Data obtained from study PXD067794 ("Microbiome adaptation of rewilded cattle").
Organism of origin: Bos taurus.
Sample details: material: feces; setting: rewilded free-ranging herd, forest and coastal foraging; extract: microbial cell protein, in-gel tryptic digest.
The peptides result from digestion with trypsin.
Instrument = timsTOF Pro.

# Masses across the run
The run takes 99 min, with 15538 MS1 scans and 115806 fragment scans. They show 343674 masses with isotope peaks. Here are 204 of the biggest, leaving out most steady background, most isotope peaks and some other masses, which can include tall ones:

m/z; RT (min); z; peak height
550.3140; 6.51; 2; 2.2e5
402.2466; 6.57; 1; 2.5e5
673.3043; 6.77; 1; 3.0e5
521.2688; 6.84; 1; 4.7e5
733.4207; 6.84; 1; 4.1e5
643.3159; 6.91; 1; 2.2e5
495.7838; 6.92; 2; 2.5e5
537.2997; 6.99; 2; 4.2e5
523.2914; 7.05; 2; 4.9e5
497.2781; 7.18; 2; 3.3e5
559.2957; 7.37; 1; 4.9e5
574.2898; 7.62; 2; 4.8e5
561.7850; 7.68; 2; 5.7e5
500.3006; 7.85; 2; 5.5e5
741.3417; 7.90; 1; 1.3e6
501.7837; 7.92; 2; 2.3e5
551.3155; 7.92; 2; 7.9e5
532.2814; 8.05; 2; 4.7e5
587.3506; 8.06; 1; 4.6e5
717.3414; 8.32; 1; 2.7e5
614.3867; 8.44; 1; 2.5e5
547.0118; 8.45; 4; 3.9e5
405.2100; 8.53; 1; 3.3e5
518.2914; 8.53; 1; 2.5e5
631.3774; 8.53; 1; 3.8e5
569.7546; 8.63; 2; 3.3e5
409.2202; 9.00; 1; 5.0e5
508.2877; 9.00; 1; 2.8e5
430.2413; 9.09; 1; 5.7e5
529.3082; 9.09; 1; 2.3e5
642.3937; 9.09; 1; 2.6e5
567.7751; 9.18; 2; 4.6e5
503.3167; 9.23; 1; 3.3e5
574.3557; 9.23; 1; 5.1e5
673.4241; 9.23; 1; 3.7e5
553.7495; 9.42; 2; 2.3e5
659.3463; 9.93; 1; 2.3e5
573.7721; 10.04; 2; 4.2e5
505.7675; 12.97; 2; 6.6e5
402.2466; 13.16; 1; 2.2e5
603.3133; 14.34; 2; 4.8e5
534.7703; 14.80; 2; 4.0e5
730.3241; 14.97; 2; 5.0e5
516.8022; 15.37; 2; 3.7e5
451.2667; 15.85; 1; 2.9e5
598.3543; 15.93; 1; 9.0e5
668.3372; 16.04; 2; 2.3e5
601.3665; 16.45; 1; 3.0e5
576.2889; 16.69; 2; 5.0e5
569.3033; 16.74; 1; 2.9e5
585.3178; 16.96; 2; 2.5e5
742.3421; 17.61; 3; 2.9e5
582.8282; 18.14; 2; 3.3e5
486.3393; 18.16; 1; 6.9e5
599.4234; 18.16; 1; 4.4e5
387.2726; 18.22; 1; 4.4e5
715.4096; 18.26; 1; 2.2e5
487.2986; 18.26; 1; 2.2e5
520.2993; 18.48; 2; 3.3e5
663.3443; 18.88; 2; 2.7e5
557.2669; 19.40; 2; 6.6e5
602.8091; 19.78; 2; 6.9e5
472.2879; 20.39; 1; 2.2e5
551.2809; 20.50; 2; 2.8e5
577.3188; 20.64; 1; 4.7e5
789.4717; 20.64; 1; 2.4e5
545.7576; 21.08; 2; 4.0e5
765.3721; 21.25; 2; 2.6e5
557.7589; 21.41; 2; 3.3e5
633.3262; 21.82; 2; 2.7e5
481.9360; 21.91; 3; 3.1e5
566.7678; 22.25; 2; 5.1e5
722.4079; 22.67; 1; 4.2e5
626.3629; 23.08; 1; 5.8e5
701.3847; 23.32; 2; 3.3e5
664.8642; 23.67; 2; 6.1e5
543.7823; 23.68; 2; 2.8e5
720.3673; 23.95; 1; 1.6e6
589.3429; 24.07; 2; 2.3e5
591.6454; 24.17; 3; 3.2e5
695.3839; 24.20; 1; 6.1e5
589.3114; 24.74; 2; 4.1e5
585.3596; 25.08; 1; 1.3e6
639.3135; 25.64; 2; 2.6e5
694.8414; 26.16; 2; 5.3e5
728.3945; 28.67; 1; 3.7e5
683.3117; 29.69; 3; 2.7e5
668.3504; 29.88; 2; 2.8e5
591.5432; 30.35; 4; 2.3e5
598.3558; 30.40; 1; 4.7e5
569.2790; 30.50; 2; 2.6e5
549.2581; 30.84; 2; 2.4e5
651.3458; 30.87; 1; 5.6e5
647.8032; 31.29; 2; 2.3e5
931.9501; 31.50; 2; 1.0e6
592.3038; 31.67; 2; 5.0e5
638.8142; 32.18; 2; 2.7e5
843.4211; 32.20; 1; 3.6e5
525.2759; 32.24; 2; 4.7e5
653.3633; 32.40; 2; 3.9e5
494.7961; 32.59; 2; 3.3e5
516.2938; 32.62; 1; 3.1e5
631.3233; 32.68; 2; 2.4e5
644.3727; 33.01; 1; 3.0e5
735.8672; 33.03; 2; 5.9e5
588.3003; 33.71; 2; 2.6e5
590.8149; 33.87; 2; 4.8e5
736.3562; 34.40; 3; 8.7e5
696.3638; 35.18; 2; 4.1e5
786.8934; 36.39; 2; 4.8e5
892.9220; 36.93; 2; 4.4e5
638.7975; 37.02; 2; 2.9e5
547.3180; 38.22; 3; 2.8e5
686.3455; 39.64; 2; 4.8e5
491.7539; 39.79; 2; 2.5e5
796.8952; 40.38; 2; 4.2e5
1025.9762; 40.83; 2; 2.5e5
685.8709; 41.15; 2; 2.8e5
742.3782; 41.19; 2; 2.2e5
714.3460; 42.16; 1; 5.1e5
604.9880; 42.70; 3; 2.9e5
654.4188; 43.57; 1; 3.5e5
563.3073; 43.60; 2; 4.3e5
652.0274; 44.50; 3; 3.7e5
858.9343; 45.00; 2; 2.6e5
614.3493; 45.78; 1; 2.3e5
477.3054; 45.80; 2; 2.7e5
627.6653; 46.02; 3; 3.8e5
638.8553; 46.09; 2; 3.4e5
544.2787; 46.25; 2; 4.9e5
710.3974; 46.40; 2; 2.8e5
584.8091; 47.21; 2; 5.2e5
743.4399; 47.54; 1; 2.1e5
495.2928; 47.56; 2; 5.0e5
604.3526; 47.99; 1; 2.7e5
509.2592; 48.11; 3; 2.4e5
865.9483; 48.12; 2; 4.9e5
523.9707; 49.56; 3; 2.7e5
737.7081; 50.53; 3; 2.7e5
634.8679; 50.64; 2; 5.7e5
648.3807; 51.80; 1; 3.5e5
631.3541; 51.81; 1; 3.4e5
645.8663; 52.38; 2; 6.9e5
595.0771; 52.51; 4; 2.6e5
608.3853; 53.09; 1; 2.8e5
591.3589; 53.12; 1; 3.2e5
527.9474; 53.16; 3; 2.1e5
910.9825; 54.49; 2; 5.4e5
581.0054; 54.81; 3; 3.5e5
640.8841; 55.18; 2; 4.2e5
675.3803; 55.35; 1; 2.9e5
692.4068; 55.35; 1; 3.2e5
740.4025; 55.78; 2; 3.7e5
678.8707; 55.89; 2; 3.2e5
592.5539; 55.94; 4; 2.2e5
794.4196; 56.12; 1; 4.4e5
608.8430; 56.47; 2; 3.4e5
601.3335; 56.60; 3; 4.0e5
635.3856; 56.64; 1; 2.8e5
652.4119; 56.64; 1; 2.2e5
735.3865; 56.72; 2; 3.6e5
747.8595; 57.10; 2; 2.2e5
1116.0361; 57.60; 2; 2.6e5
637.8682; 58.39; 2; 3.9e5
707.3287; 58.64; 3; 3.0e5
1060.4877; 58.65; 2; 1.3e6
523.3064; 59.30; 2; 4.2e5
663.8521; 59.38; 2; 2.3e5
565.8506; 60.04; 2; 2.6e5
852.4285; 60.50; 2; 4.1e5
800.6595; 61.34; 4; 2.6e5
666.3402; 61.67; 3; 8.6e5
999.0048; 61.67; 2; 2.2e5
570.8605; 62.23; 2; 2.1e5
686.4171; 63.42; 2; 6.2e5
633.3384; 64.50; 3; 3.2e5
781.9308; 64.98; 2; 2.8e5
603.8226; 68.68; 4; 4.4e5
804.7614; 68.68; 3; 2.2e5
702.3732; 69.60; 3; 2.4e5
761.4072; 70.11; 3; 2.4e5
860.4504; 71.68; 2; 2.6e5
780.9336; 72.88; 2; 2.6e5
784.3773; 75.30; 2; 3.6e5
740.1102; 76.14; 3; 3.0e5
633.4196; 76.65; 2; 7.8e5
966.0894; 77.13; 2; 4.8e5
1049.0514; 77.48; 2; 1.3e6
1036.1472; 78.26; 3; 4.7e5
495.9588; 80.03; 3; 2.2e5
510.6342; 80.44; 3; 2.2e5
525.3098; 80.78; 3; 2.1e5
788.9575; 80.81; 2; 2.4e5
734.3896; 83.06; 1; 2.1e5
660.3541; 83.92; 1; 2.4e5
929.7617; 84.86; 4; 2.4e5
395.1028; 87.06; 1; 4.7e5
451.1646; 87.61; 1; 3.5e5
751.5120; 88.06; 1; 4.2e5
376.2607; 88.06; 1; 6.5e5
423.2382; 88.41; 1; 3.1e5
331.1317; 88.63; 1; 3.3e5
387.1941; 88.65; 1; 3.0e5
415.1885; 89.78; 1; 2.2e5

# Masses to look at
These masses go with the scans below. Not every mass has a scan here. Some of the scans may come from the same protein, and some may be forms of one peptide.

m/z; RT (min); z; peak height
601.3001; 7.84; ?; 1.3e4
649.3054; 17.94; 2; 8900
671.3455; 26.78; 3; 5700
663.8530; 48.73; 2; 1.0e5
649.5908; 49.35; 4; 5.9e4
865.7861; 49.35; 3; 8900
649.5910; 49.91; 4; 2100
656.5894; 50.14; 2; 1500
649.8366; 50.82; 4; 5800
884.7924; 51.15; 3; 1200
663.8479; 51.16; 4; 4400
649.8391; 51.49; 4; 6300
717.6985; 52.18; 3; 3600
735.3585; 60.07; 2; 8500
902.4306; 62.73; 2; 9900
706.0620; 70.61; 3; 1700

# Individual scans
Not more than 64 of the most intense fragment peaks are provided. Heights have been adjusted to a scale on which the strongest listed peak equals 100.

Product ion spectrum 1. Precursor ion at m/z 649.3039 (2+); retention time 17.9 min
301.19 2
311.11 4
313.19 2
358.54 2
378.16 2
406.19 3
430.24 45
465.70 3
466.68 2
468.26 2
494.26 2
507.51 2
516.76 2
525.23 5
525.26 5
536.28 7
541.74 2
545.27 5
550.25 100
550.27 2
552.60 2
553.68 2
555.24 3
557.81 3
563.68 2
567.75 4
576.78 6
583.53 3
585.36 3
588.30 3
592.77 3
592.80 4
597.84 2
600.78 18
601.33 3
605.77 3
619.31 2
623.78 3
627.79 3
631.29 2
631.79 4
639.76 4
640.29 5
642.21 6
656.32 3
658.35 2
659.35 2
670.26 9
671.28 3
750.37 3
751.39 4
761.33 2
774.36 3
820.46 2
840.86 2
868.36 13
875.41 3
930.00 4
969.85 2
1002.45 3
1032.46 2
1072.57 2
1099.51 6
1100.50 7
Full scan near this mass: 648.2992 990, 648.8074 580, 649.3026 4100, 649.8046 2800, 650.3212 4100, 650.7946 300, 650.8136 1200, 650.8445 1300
Fragment ions: 430.24 (y4), 545.27 (y5), 658.35 (y6), 1002.45 (y9), 1099.51 (y10), 550.25 (y10^2), 600.78 (y11^2), 525.23 (b5), 868.36 (b8), 541.74 (y10-17^2), 640.29 (precursor-18^2), 555.24 (int(PNDDL)), 1100.50 (y10 13C)
Plausible peptides:
* PTPNDDLDPGTR [0.99]

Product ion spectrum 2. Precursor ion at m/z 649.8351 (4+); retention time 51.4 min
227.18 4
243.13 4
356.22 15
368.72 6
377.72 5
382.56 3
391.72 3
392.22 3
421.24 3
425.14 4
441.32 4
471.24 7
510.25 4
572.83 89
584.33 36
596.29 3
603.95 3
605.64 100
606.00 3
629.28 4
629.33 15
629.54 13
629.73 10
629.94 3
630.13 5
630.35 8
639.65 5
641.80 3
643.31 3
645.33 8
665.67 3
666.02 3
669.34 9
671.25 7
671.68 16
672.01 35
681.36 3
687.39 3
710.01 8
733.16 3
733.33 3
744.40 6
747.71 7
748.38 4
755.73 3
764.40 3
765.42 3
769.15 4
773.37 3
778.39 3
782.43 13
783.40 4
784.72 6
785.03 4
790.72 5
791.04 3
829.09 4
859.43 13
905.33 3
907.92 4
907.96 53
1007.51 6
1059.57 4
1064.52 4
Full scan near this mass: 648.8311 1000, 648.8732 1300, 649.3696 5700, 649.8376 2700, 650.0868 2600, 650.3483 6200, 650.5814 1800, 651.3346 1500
Fragment ions: 572.83 (y10^2), 630.35 (y11^2), 744.40 (y13^2), 859.43 (y15^2), 907.96 (y16^2), 605.64 (y16^3), 671.68 (y18^3), 1064.52 (y19^2), 710.01 (y19^3), 747.71 (y20^3), 790.72 (y21^3), 227.18 (b2), 356.22 (b3), 584.33 (b5), 782.43 (b7), 645.33 (precursor-18^4), 243.13 (int(LE)), 471.24 (int(LELD)), 671.25 (int(PN(+0.98)DDLD))
Plausible peptides:
* LLELDPTPN(+0.98)DDLDPGTRKPVSFR [0.85]
* other [0.15]

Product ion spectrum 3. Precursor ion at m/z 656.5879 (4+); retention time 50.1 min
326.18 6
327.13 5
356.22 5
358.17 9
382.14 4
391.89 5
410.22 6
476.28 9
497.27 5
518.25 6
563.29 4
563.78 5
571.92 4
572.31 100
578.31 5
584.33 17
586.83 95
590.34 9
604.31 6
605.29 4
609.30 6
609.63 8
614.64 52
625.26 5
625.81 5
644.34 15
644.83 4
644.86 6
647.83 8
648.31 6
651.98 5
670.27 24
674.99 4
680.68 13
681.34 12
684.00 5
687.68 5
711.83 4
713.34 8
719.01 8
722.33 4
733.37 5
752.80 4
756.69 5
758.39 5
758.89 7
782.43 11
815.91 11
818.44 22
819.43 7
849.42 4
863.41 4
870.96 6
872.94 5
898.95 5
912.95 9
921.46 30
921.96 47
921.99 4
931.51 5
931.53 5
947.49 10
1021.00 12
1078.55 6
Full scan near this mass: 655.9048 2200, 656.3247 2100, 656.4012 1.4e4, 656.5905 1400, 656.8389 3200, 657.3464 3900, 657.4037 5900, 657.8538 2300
Fragment ions: 586.83 (y10^2), 644.34 (y11^2), 758.39 (y13^2), 815.91 (y14^2), 872.94 (y15^2), 921.46 (y16^2), 614.64 (y16^3), 648.31 (y17^3), 680.68 (y18^3), 719.01 (y19^3), 356.22 (b3), 584.33 (b5), 782.43 (b7), 578.31 (y10-17^2), 912.95 (y16-17^2), 670.27 (int(PNDDLD)), 758.89 (y13^2 13C), 921.96 (y16^2 13C)
Plausible peptides:
* LLELDPTPNDDLDPGTRKPVS(+27.99)FR [0.25]
* LLELDPTPNDDLDPGT(+27.99)RKPVSFR [0.10]
* other [0.65]
The site of the modification is ambiguous.

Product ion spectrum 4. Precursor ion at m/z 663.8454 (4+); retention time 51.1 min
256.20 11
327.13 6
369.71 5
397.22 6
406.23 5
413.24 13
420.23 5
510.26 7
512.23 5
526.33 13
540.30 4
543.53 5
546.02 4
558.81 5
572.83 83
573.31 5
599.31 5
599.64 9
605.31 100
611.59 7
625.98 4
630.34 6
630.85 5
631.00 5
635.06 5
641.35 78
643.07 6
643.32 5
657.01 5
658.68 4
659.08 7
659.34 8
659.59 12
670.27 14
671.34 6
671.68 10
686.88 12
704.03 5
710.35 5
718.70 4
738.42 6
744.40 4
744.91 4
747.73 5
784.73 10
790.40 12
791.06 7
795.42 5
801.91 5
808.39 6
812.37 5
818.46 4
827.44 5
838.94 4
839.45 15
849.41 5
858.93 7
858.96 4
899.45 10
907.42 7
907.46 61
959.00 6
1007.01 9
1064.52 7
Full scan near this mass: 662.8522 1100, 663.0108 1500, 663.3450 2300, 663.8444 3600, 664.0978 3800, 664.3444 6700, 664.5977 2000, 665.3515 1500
Compared with scan 2, this peptide measures about 56.04 Da heavier. The peaks in common include that scan's y10^2, y11^2 and y13^2.
Fragment ions: 572.83 (y10^2), 630.34 (y11^2), 686.88 (y12^2), 744.40 (y13^2), 801.91 (y14^2), 858.93 (y15^2), 907.46 (y16^2), 605.31 (y16^3), 671.34 (y18^3), 790.40 (y21^3), 413.24 (b3), 526.33 (b4), 641.35 (b5), 738.42 (b6), 839.45 (b7), 1064.52 (b19-17^2), 256.20 (a2), 659.34 (precursor-18^4), 659.59 (precursor-17^4), 327.13 (int(PND)), 670.27 (int(PNDDLD)), 671.68 (y18^3 13C)
Plausible peptides:
* (+57.02)-LLELDPTPNDDLDPGTRKPVSFR [0.70]
* other [0.30]

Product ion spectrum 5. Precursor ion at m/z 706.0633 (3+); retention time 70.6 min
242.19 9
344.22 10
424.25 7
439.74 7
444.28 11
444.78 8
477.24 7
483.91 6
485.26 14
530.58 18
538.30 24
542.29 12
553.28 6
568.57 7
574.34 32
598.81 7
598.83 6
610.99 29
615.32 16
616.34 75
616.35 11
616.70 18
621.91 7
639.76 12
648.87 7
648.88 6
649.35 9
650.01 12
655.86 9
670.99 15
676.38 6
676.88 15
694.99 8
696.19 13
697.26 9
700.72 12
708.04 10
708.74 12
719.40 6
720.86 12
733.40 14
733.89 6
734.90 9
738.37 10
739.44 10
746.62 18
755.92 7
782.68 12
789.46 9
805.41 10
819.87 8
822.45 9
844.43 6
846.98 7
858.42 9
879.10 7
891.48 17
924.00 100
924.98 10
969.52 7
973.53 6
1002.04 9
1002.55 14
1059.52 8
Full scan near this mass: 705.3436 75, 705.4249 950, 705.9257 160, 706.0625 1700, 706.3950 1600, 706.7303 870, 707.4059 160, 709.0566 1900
Fragment ions: 538.30 (y4), 822.45 (y7), 969.52 (y8), 485.26 (y8^2), 615.32 (y10^2), 846.98 (y14^2), 924.00 (y16^2), 616.34 (y16^3), 973.53 (y17^2), 1002.04 (y18^2), 424.25 (b5), 444.28 (b9^2), 574.34 (b11^2), 676.38 (b13^2), 733.40 (b14^2), 805.41 (y7-17), 242.19 (a3), 1002.55 (y18^2 13C)
Plausible peptides:
* LGVPGPRPLPYFGNILSYR [0.99]

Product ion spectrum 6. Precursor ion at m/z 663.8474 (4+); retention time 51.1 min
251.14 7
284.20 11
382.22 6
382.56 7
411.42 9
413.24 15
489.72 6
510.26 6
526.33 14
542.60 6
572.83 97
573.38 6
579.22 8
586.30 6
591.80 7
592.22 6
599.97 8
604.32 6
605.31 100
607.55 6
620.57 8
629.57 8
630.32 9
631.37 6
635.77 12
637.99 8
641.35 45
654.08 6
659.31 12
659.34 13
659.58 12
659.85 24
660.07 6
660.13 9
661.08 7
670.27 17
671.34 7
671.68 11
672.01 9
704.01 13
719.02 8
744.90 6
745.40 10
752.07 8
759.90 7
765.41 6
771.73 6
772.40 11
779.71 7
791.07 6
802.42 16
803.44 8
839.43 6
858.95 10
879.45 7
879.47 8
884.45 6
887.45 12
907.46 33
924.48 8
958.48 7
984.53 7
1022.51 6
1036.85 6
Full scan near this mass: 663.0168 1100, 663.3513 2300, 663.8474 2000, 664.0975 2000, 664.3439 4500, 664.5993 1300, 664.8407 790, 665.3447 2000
Fragment ions: 572.83 (y10^2), 382.22 (y10^3), 858.95 (y15^2), 907.46 (y16^2), 605.31 (y16^3), 671.34 (y18^3), 284.20 (b2), 413.24 (b3), 526.33 (b4), 641.35 (b5), 659.34 (precursor-18^4), 659.58 (precursor-17^4), 670.27 (int(PNDDLD)), 382.56 (y10^3 13C)
Plausible peptides:
* (+57.02)-LLELDPTPNDDLDPGTRKPVSFR [0.40]
* other [0.60]

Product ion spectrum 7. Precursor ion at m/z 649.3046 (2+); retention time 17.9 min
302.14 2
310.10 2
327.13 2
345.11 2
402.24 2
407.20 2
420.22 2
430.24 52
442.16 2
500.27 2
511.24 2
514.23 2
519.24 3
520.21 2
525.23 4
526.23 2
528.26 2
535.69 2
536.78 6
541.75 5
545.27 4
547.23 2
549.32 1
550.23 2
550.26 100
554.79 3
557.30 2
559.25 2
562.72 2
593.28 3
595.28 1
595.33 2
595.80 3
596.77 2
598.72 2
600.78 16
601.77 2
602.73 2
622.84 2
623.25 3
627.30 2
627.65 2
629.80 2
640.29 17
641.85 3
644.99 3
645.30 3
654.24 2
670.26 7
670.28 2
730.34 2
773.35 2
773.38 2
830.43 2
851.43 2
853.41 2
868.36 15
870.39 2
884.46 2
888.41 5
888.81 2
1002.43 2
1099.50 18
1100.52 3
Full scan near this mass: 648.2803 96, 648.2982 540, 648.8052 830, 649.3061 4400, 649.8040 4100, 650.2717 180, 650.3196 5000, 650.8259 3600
Same precursor as scan 1 and at about the same time. Recurring here: that scan's b5, b8, y4, y5, y10, y10^2 and y11^2.
Fragment ions: 430.24 (y4), 545.27 (y5), 773.38 (y7), 888.41 (y8), 1099.50 (y10), 550.26 (y10^2), 600.78 (y11^2), 525.23 (b5), 868.36 (b8), 870.39 (y8-18), 541.75 (y10-17^2), 640.29 (precursor-18^2)
Plausible peptides:
* PTPNDDLDPGTR [0.99]

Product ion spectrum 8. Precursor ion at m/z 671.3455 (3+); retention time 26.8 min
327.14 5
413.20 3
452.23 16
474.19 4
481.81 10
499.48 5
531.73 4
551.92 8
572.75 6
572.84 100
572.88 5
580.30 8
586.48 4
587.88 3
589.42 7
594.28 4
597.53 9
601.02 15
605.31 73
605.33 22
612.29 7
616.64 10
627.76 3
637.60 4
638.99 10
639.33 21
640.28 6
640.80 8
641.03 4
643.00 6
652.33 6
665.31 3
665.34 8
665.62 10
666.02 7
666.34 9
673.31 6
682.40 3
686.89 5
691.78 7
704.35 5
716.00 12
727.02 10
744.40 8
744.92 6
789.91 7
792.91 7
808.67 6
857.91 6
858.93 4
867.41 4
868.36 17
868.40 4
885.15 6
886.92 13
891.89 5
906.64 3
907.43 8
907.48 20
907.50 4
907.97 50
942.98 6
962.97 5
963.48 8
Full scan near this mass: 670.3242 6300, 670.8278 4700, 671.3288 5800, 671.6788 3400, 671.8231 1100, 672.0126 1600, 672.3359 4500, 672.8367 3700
Fragment ions: 605.33 (y5), 572.84 (y10^2), 686.89 (y12^2), 744.40 (y13^2), 858.93 (y15^2), 907.48 (y16^2), 605.31 (y16^3), 638.99 (y17^3), 868.36 (b8), 704.35 (b13^2), 792.91 (y14-18^2), 665.34 (precursor-18^3), 639.33 (y17^3 13C)
Plausible peptides:
* PTPNDDLDPGTRKPVSFR [0.70]
* other [0.30]

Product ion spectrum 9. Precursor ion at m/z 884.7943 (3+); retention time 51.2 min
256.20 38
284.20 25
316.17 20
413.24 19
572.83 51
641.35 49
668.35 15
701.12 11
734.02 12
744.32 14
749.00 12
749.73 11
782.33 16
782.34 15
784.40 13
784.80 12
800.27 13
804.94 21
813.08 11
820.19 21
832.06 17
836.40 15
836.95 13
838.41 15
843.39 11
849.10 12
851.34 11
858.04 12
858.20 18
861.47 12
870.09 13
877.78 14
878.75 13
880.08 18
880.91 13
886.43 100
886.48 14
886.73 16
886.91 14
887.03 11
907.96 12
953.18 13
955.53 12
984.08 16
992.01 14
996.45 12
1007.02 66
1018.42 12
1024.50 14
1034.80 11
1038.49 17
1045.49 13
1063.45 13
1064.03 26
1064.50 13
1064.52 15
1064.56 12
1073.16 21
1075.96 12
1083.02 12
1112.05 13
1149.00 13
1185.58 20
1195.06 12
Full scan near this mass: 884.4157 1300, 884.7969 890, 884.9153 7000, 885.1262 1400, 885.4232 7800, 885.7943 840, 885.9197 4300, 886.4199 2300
Fragment ions: 572.83 (y10^2), 1064.03 (y19^2), 284.20 (b2), 413.24 (b3), 641.35 (b5), 1024.50 (b18^2), 1112.05 (y20-17^2), 1064.52 (b19-17^2), 256.20 (a2)
Plausible peptides:
* (+57.02)-LLELDPTPNDDLDPGTRKPVSFR [0.40]
* other [0.60]

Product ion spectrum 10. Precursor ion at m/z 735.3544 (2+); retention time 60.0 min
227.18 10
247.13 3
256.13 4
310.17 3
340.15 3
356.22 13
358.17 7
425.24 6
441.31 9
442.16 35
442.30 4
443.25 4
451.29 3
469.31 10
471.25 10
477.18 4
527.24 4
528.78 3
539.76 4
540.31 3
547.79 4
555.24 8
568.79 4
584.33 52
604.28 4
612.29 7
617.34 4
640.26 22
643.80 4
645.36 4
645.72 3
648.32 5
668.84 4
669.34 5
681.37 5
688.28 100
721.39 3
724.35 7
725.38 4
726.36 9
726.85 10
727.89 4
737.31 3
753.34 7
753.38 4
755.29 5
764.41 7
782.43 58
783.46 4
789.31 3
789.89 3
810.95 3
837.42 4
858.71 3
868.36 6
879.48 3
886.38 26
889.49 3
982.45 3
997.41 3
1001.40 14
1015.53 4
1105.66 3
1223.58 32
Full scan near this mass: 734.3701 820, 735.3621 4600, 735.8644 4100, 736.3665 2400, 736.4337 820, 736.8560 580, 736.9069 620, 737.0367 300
Relative to scan 2, this peptide measures about 1126.62 Da lighter. The peaks in common include that scan's b3, b5 and b7.
Fragment ions: 247.13 (y2), 477.18 (y4), 688.28 (y6), 886.38 (y8), 1001.40 (y9), 356.22 (b3), 469.31 (b4), 584.33 (b5), 681.37 (b6), 782.43 (b7), 879.48 (b8), 1223.58 (b11), 868.36 (y8-18), 451.29 (b4-18), 764.41 (b7-18), 441.31 (a4), 726.36 (precursor-18^2), 442.16 (int(PNDD)), 471.25 (int(LELD)), 555.24 (int(PNDDL)), 640.26 (int(PTPNDD))
Plausible peptides:
* LLELDPTPNDDLD [0.99]

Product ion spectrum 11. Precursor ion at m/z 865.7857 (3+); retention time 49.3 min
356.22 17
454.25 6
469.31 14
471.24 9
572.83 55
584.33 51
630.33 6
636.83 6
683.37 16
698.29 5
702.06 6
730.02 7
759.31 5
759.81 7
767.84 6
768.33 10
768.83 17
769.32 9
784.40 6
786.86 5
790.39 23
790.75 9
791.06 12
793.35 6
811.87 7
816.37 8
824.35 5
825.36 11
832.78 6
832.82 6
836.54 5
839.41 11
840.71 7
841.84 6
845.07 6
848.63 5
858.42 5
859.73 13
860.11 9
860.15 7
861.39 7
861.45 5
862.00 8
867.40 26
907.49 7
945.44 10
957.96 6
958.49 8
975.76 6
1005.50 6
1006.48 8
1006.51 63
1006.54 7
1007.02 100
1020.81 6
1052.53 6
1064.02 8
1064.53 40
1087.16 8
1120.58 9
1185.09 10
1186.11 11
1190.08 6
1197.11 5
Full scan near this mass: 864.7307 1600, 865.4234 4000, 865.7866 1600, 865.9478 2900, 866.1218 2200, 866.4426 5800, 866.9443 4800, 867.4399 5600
Compared with scan 2, the neutral mass is about 0.98 Da lighter. The peaks in common include scan 2's b3, b5 and y10^2. Shifted by that mass, divided by the ion's charge: that scan's y19^2 to 1064.02, y21^3 to 790.39.
Fragment ions: 572.83 (y10^2), 1006.51 (y18^2), 1064.02 (y19^2), 1120.58 (y20^2), 1185.09 (y21^2), 790.39 (y21^3), 356.22 (b3), 469.31 (b4), 584.33 (b5), 860.11 (precursor-17^3), 1007.02 (y18^2 13C)
Plausible peptides:
* LLELDPTPNDDLDPGTRKPVSFR [0.90]

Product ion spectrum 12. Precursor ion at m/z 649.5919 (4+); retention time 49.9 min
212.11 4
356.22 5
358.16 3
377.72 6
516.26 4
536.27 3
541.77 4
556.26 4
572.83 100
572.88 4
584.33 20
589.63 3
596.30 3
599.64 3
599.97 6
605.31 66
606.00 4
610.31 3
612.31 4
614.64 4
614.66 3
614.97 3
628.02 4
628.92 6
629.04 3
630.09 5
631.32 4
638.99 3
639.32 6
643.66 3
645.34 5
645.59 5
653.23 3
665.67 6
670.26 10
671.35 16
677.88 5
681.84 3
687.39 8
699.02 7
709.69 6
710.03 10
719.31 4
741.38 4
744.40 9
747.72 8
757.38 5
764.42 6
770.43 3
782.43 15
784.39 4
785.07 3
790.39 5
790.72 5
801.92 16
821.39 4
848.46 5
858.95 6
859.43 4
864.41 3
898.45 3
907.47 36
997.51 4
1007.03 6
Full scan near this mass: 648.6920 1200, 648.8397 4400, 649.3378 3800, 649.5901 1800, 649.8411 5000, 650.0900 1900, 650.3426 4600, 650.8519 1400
Same neutral mass as scan 11, in a different charge state. Shared peaks include that scan's b3, b5, y10^2 and y21^3.
Fragment ions: 572.83 (y10^2), 744.40 (y13^2), 801.92 (y14^2), 858.95 (y15^2), 907.47 (y16^2), 605.31 (y16^3), 638.99 (y17^3), 671.35 (y18^3), 709.69 (y19^3), 790.39 (y21^3), 356.22 (b3), 584.33 (b5), 782.43 (b7), 677.88 (y12-18^2), 898.45 (y16-18^2), 997.51 (y18-18^2), 764.42 (b7-18), 358.16 (int(ELD)), 670.26 (int(PNDDLD)), 639.32 (y17^3 13C), 710.03 (y19^3 13C)
Plausible peptides:
* LLELDPTPNDDLDPGTRKPVSFR [0.90]

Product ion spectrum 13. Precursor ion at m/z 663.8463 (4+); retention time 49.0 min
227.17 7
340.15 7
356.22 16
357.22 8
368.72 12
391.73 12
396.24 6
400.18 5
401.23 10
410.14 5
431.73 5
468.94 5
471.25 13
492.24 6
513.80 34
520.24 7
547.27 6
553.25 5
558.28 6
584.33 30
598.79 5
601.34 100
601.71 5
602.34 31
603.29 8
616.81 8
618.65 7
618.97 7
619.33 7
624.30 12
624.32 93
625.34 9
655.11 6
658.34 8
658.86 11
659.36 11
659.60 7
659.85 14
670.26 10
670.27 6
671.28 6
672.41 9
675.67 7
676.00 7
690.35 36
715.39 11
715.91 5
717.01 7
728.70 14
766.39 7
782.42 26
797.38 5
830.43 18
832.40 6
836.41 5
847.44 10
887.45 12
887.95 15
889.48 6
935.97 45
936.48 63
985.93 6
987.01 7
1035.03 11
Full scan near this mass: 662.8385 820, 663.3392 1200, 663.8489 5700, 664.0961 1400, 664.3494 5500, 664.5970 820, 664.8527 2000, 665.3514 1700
Fragment ions: 601.34 (y10^2), 401.23 (y10^3), 658.86 (y11^2), 715.39 (y12^2), 830.43 (y14^2), 887.45 (y15^2), 935.97 (y16^2), 624.32 (y16^3), 1035.03 (y18^2), 690.35 (y18^3), 728.70 (y19^3), 766.39 (y20^3), 227.17 (b2), 356.22 (b3), 584.33 (b5), 782.42 (b7), 659.36 (precursor-18^4), 659.60 (precursor-17^4), 670.27 (int(PNDDLD)), 659.85 (precursor-17^4 13C), 887.95 (y15^2 13C), 936.48 (y16^2 13C)
Plausible peptides:
* LLELDPTPNDDLDPGTRK(+57.02)PVSFR [0.35]
* other [0.65]

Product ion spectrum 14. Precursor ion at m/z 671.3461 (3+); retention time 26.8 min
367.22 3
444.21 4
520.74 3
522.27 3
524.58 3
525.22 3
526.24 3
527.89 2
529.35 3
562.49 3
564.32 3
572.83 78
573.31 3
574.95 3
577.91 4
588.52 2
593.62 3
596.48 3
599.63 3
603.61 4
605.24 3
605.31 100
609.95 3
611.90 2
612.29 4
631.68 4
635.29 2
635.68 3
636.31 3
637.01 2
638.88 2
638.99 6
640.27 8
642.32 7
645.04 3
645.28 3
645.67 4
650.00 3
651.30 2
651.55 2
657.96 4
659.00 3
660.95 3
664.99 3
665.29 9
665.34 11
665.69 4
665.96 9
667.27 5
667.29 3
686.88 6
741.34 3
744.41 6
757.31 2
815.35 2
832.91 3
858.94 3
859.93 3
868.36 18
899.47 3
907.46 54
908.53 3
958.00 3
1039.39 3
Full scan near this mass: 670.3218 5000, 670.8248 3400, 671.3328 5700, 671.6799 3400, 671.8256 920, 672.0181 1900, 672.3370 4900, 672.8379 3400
Against scan 12, the neutral mass is about 583.32 Da lighter. The peaks in common include scan 12's y10^2, y13^2, y15^2, y16^2, y16^3 and y17^3.
Fragment ions: 367.22 (y6^2), 572.83 (y10^2), 686.88 (y12^2), 744.41 (y13^2), 858.94 (y15^2), 907.46 (y16^2), 605.31 (y16^3), 958.00 (y17^2), 638.99 (y17^3), 525.22 (b5), 868.36 (b8), 564.32 (y10-17^2), 665.34 (precursor-18^3)
Plausible peptides:
* PTPNDDLDPGTRKPVSFR [0.75]
* other [0.25]

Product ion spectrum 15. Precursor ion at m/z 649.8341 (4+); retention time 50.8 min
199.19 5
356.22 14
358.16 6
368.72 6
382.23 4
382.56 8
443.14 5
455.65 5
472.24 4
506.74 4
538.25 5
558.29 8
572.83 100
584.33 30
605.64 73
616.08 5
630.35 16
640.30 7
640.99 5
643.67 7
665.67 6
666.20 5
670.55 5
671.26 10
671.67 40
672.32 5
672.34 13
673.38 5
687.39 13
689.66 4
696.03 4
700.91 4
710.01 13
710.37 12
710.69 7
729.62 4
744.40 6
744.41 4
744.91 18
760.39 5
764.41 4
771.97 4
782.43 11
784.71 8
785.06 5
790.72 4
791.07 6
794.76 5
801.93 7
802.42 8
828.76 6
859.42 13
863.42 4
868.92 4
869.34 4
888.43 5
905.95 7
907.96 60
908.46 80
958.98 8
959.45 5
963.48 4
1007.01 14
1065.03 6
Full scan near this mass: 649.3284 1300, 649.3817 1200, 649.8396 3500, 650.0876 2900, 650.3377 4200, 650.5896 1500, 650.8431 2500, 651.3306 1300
Same precursor as scan 2. Shared peaks include that scan's y11^2, y13^2, y15^2, y16^2, y16^3, y18^3, y19^3 and y21^3.
Fragment ions: 572.83 (y10^2), 382.23 (y10^3), 630.35 (y11^2), 744.40 (y13^2), 801.93 (y14^2), 859.42 (y15^2), 907.96 (y16^2), 605.64 (y16^3), 1007.01 (y18^2), 671.67 (y18^3), 710.01 (y19^3), 790.72 (y21^3), 356.22 (b3), 584.33 (b5), 782.43 (b7), 764.41 (b7-18), 908.46 (y16^2 13C)
Plausible peptides:
* LLELDPTPN(+0.98)DDLDPGTRKPVSFR [0.70]
* other [0.30]

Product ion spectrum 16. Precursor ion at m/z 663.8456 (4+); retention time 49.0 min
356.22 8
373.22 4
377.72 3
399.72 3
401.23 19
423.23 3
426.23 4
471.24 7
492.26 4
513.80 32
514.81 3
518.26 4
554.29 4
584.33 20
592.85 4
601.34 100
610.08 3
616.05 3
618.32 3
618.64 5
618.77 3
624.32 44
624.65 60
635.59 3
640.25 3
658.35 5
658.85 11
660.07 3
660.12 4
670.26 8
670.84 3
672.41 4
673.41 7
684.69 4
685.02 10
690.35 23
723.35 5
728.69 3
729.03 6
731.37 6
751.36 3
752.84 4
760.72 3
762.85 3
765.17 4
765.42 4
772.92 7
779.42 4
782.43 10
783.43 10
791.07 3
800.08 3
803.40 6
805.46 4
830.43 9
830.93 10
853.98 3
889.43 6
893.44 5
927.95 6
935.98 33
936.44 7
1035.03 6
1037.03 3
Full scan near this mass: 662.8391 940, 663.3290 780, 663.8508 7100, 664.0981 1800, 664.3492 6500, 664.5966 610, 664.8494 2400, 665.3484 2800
Fragment ions: 601.34 (y10^2), 401.23 (y10^3), 658.85 (y11^2), 772.92 (y13^2), 830.43 (y14^2), 935.98 (y16^2), 624.32 (y16^3), 1035.03 (y18^2), 690.35 (y18^3), 728.69 (y19^3), 356.22 (b3), 584.33 (b5), 782.43 (b7), 471.24 (int(LELD)), 640.25 (int(PTPNDD)), 670.26 (int(PNDDLD)), 624.65 (y16^3 13C), 729.03 (y19^3 13C), 830.93 (y14^2 13C)
Plausible peptides:
* LLELDPTPNDDLDPGTRK(+57.02)PVSFR [0.35]
* other [0.65]

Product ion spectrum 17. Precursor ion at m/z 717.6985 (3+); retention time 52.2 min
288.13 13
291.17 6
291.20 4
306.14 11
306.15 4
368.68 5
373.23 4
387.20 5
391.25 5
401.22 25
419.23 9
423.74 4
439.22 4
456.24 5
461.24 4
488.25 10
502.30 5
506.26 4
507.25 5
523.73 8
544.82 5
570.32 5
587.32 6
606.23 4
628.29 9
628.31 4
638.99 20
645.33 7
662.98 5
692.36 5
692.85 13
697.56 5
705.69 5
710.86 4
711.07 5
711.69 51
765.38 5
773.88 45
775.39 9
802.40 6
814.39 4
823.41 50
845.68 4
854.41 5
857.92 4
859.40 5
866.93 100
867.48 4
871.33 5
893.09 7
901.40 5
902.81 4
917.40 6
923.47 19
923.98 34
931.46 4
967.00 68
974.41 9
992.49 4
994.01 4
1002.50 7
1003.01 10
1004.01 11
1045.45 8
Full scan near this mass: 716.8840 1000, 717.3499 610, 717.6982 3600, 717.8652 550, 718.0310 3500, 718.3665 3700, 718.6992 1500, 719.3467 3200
Fragment ions: 291.17 (y3), 917.40 (y8), 974.41 (y9), 1045.45 (y10), 628.31 (y12^2), 692.36 (y13^2), 773.88 (y14^2), 823.41 (y15^2), 866.93 (y16^2), 923.47 (y17^2), 967.00 (y18^2), 1002.50 (y19^2), 306.14 (b3), 419.23 (b4), 506.26 (b5), 1003.01 (b19^2), 765.38 (y14-17^2), 814.39 (y15-18^2), 857.92 (y16-18^2), 994.01 (y19-17^2), 288.13 (b3-18), 401.22 (b4-18), 488.25 (b5-18), 587.32 (b6-18), 544.82 (b10-18^2), 711.69 (precursor-18^3), 502.30 (int(YKPL)), 923.98 (y17^2 13C)
Plausible peptides:
* FASLSVYKPLAGNN(+0.98)SFYGSK [0.50]
* FASLSVYKPLAGN(+0.98)NSFYGSK [0.45]
The site of the modification is ambiguous.

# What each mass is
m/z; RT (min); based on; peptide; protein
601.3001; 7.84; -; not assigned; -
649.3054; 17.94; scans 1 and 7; PTPNDDLDPGTR; CATHL2
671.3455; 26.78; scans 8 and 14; PTPNDDLDPGTRKPVSFR (uncertain); CATHL2, if the peptide is right
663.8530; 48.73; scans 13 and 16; LLELDPTPNDDLDPGTRK(+57.02)PVSFR (only a guess); CATHL2, if the peptide is right
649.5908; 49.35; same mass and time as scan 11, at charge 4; LLELDPTPNDDLDPGTRKPVSFR; CATHL2
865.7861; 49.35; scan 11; LLELDPTPNDDLDPGTRKPVSFR; CATHL2
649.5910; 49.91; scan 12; LLELDPTPNDDLDPGTRKPVSFR; CATHL2
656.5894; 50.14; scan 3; LLELDPTPNDDLDPGTRKPVS(+27.99)FR (only a guess); CATHL2, if the peptide is right
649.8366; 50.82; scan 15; LLELDPTPN(+0.98)DDLDPGTRKPVSFR (uncertain); CATHL2, if the peptide is right
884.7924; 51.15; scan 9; (+57.02)-LLELDPTPNDDLDPGTRKPVSFR (only a guess); CATHL2, if the peptide is right
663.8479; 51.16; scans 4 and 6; (+57.02)-LLELDPTPNDDLDPGTRKPVSFR (uncertain); CATHL2, if the peptide is right
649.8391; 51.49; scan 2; LLELDPTPN(+0.98)DDLDPGTRKPVSFR; CATHL2
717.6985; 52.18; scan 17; FASLSVYKPLAGNN(+0.98)SFYGSK (site uncertain); APOH
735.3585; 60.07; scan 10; LLELDPTPNDDLD; CATHL2
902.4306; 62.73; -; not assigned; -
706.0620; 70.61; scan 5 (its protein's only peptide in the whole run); LGVPGPRPLPYFGNILSYR; CYP3A4 (rests on one peptide)

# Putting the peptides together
- Scans 1, 2, 7, 10, 11 and 12: 3 peptides of Cathelicidin-2 (CATHL2, P19660). These scans cover residues 57-79 of its 176 residues. Scans 3, 4, 6, 8, 9, 13, 14, 15 and 16 may belong here too.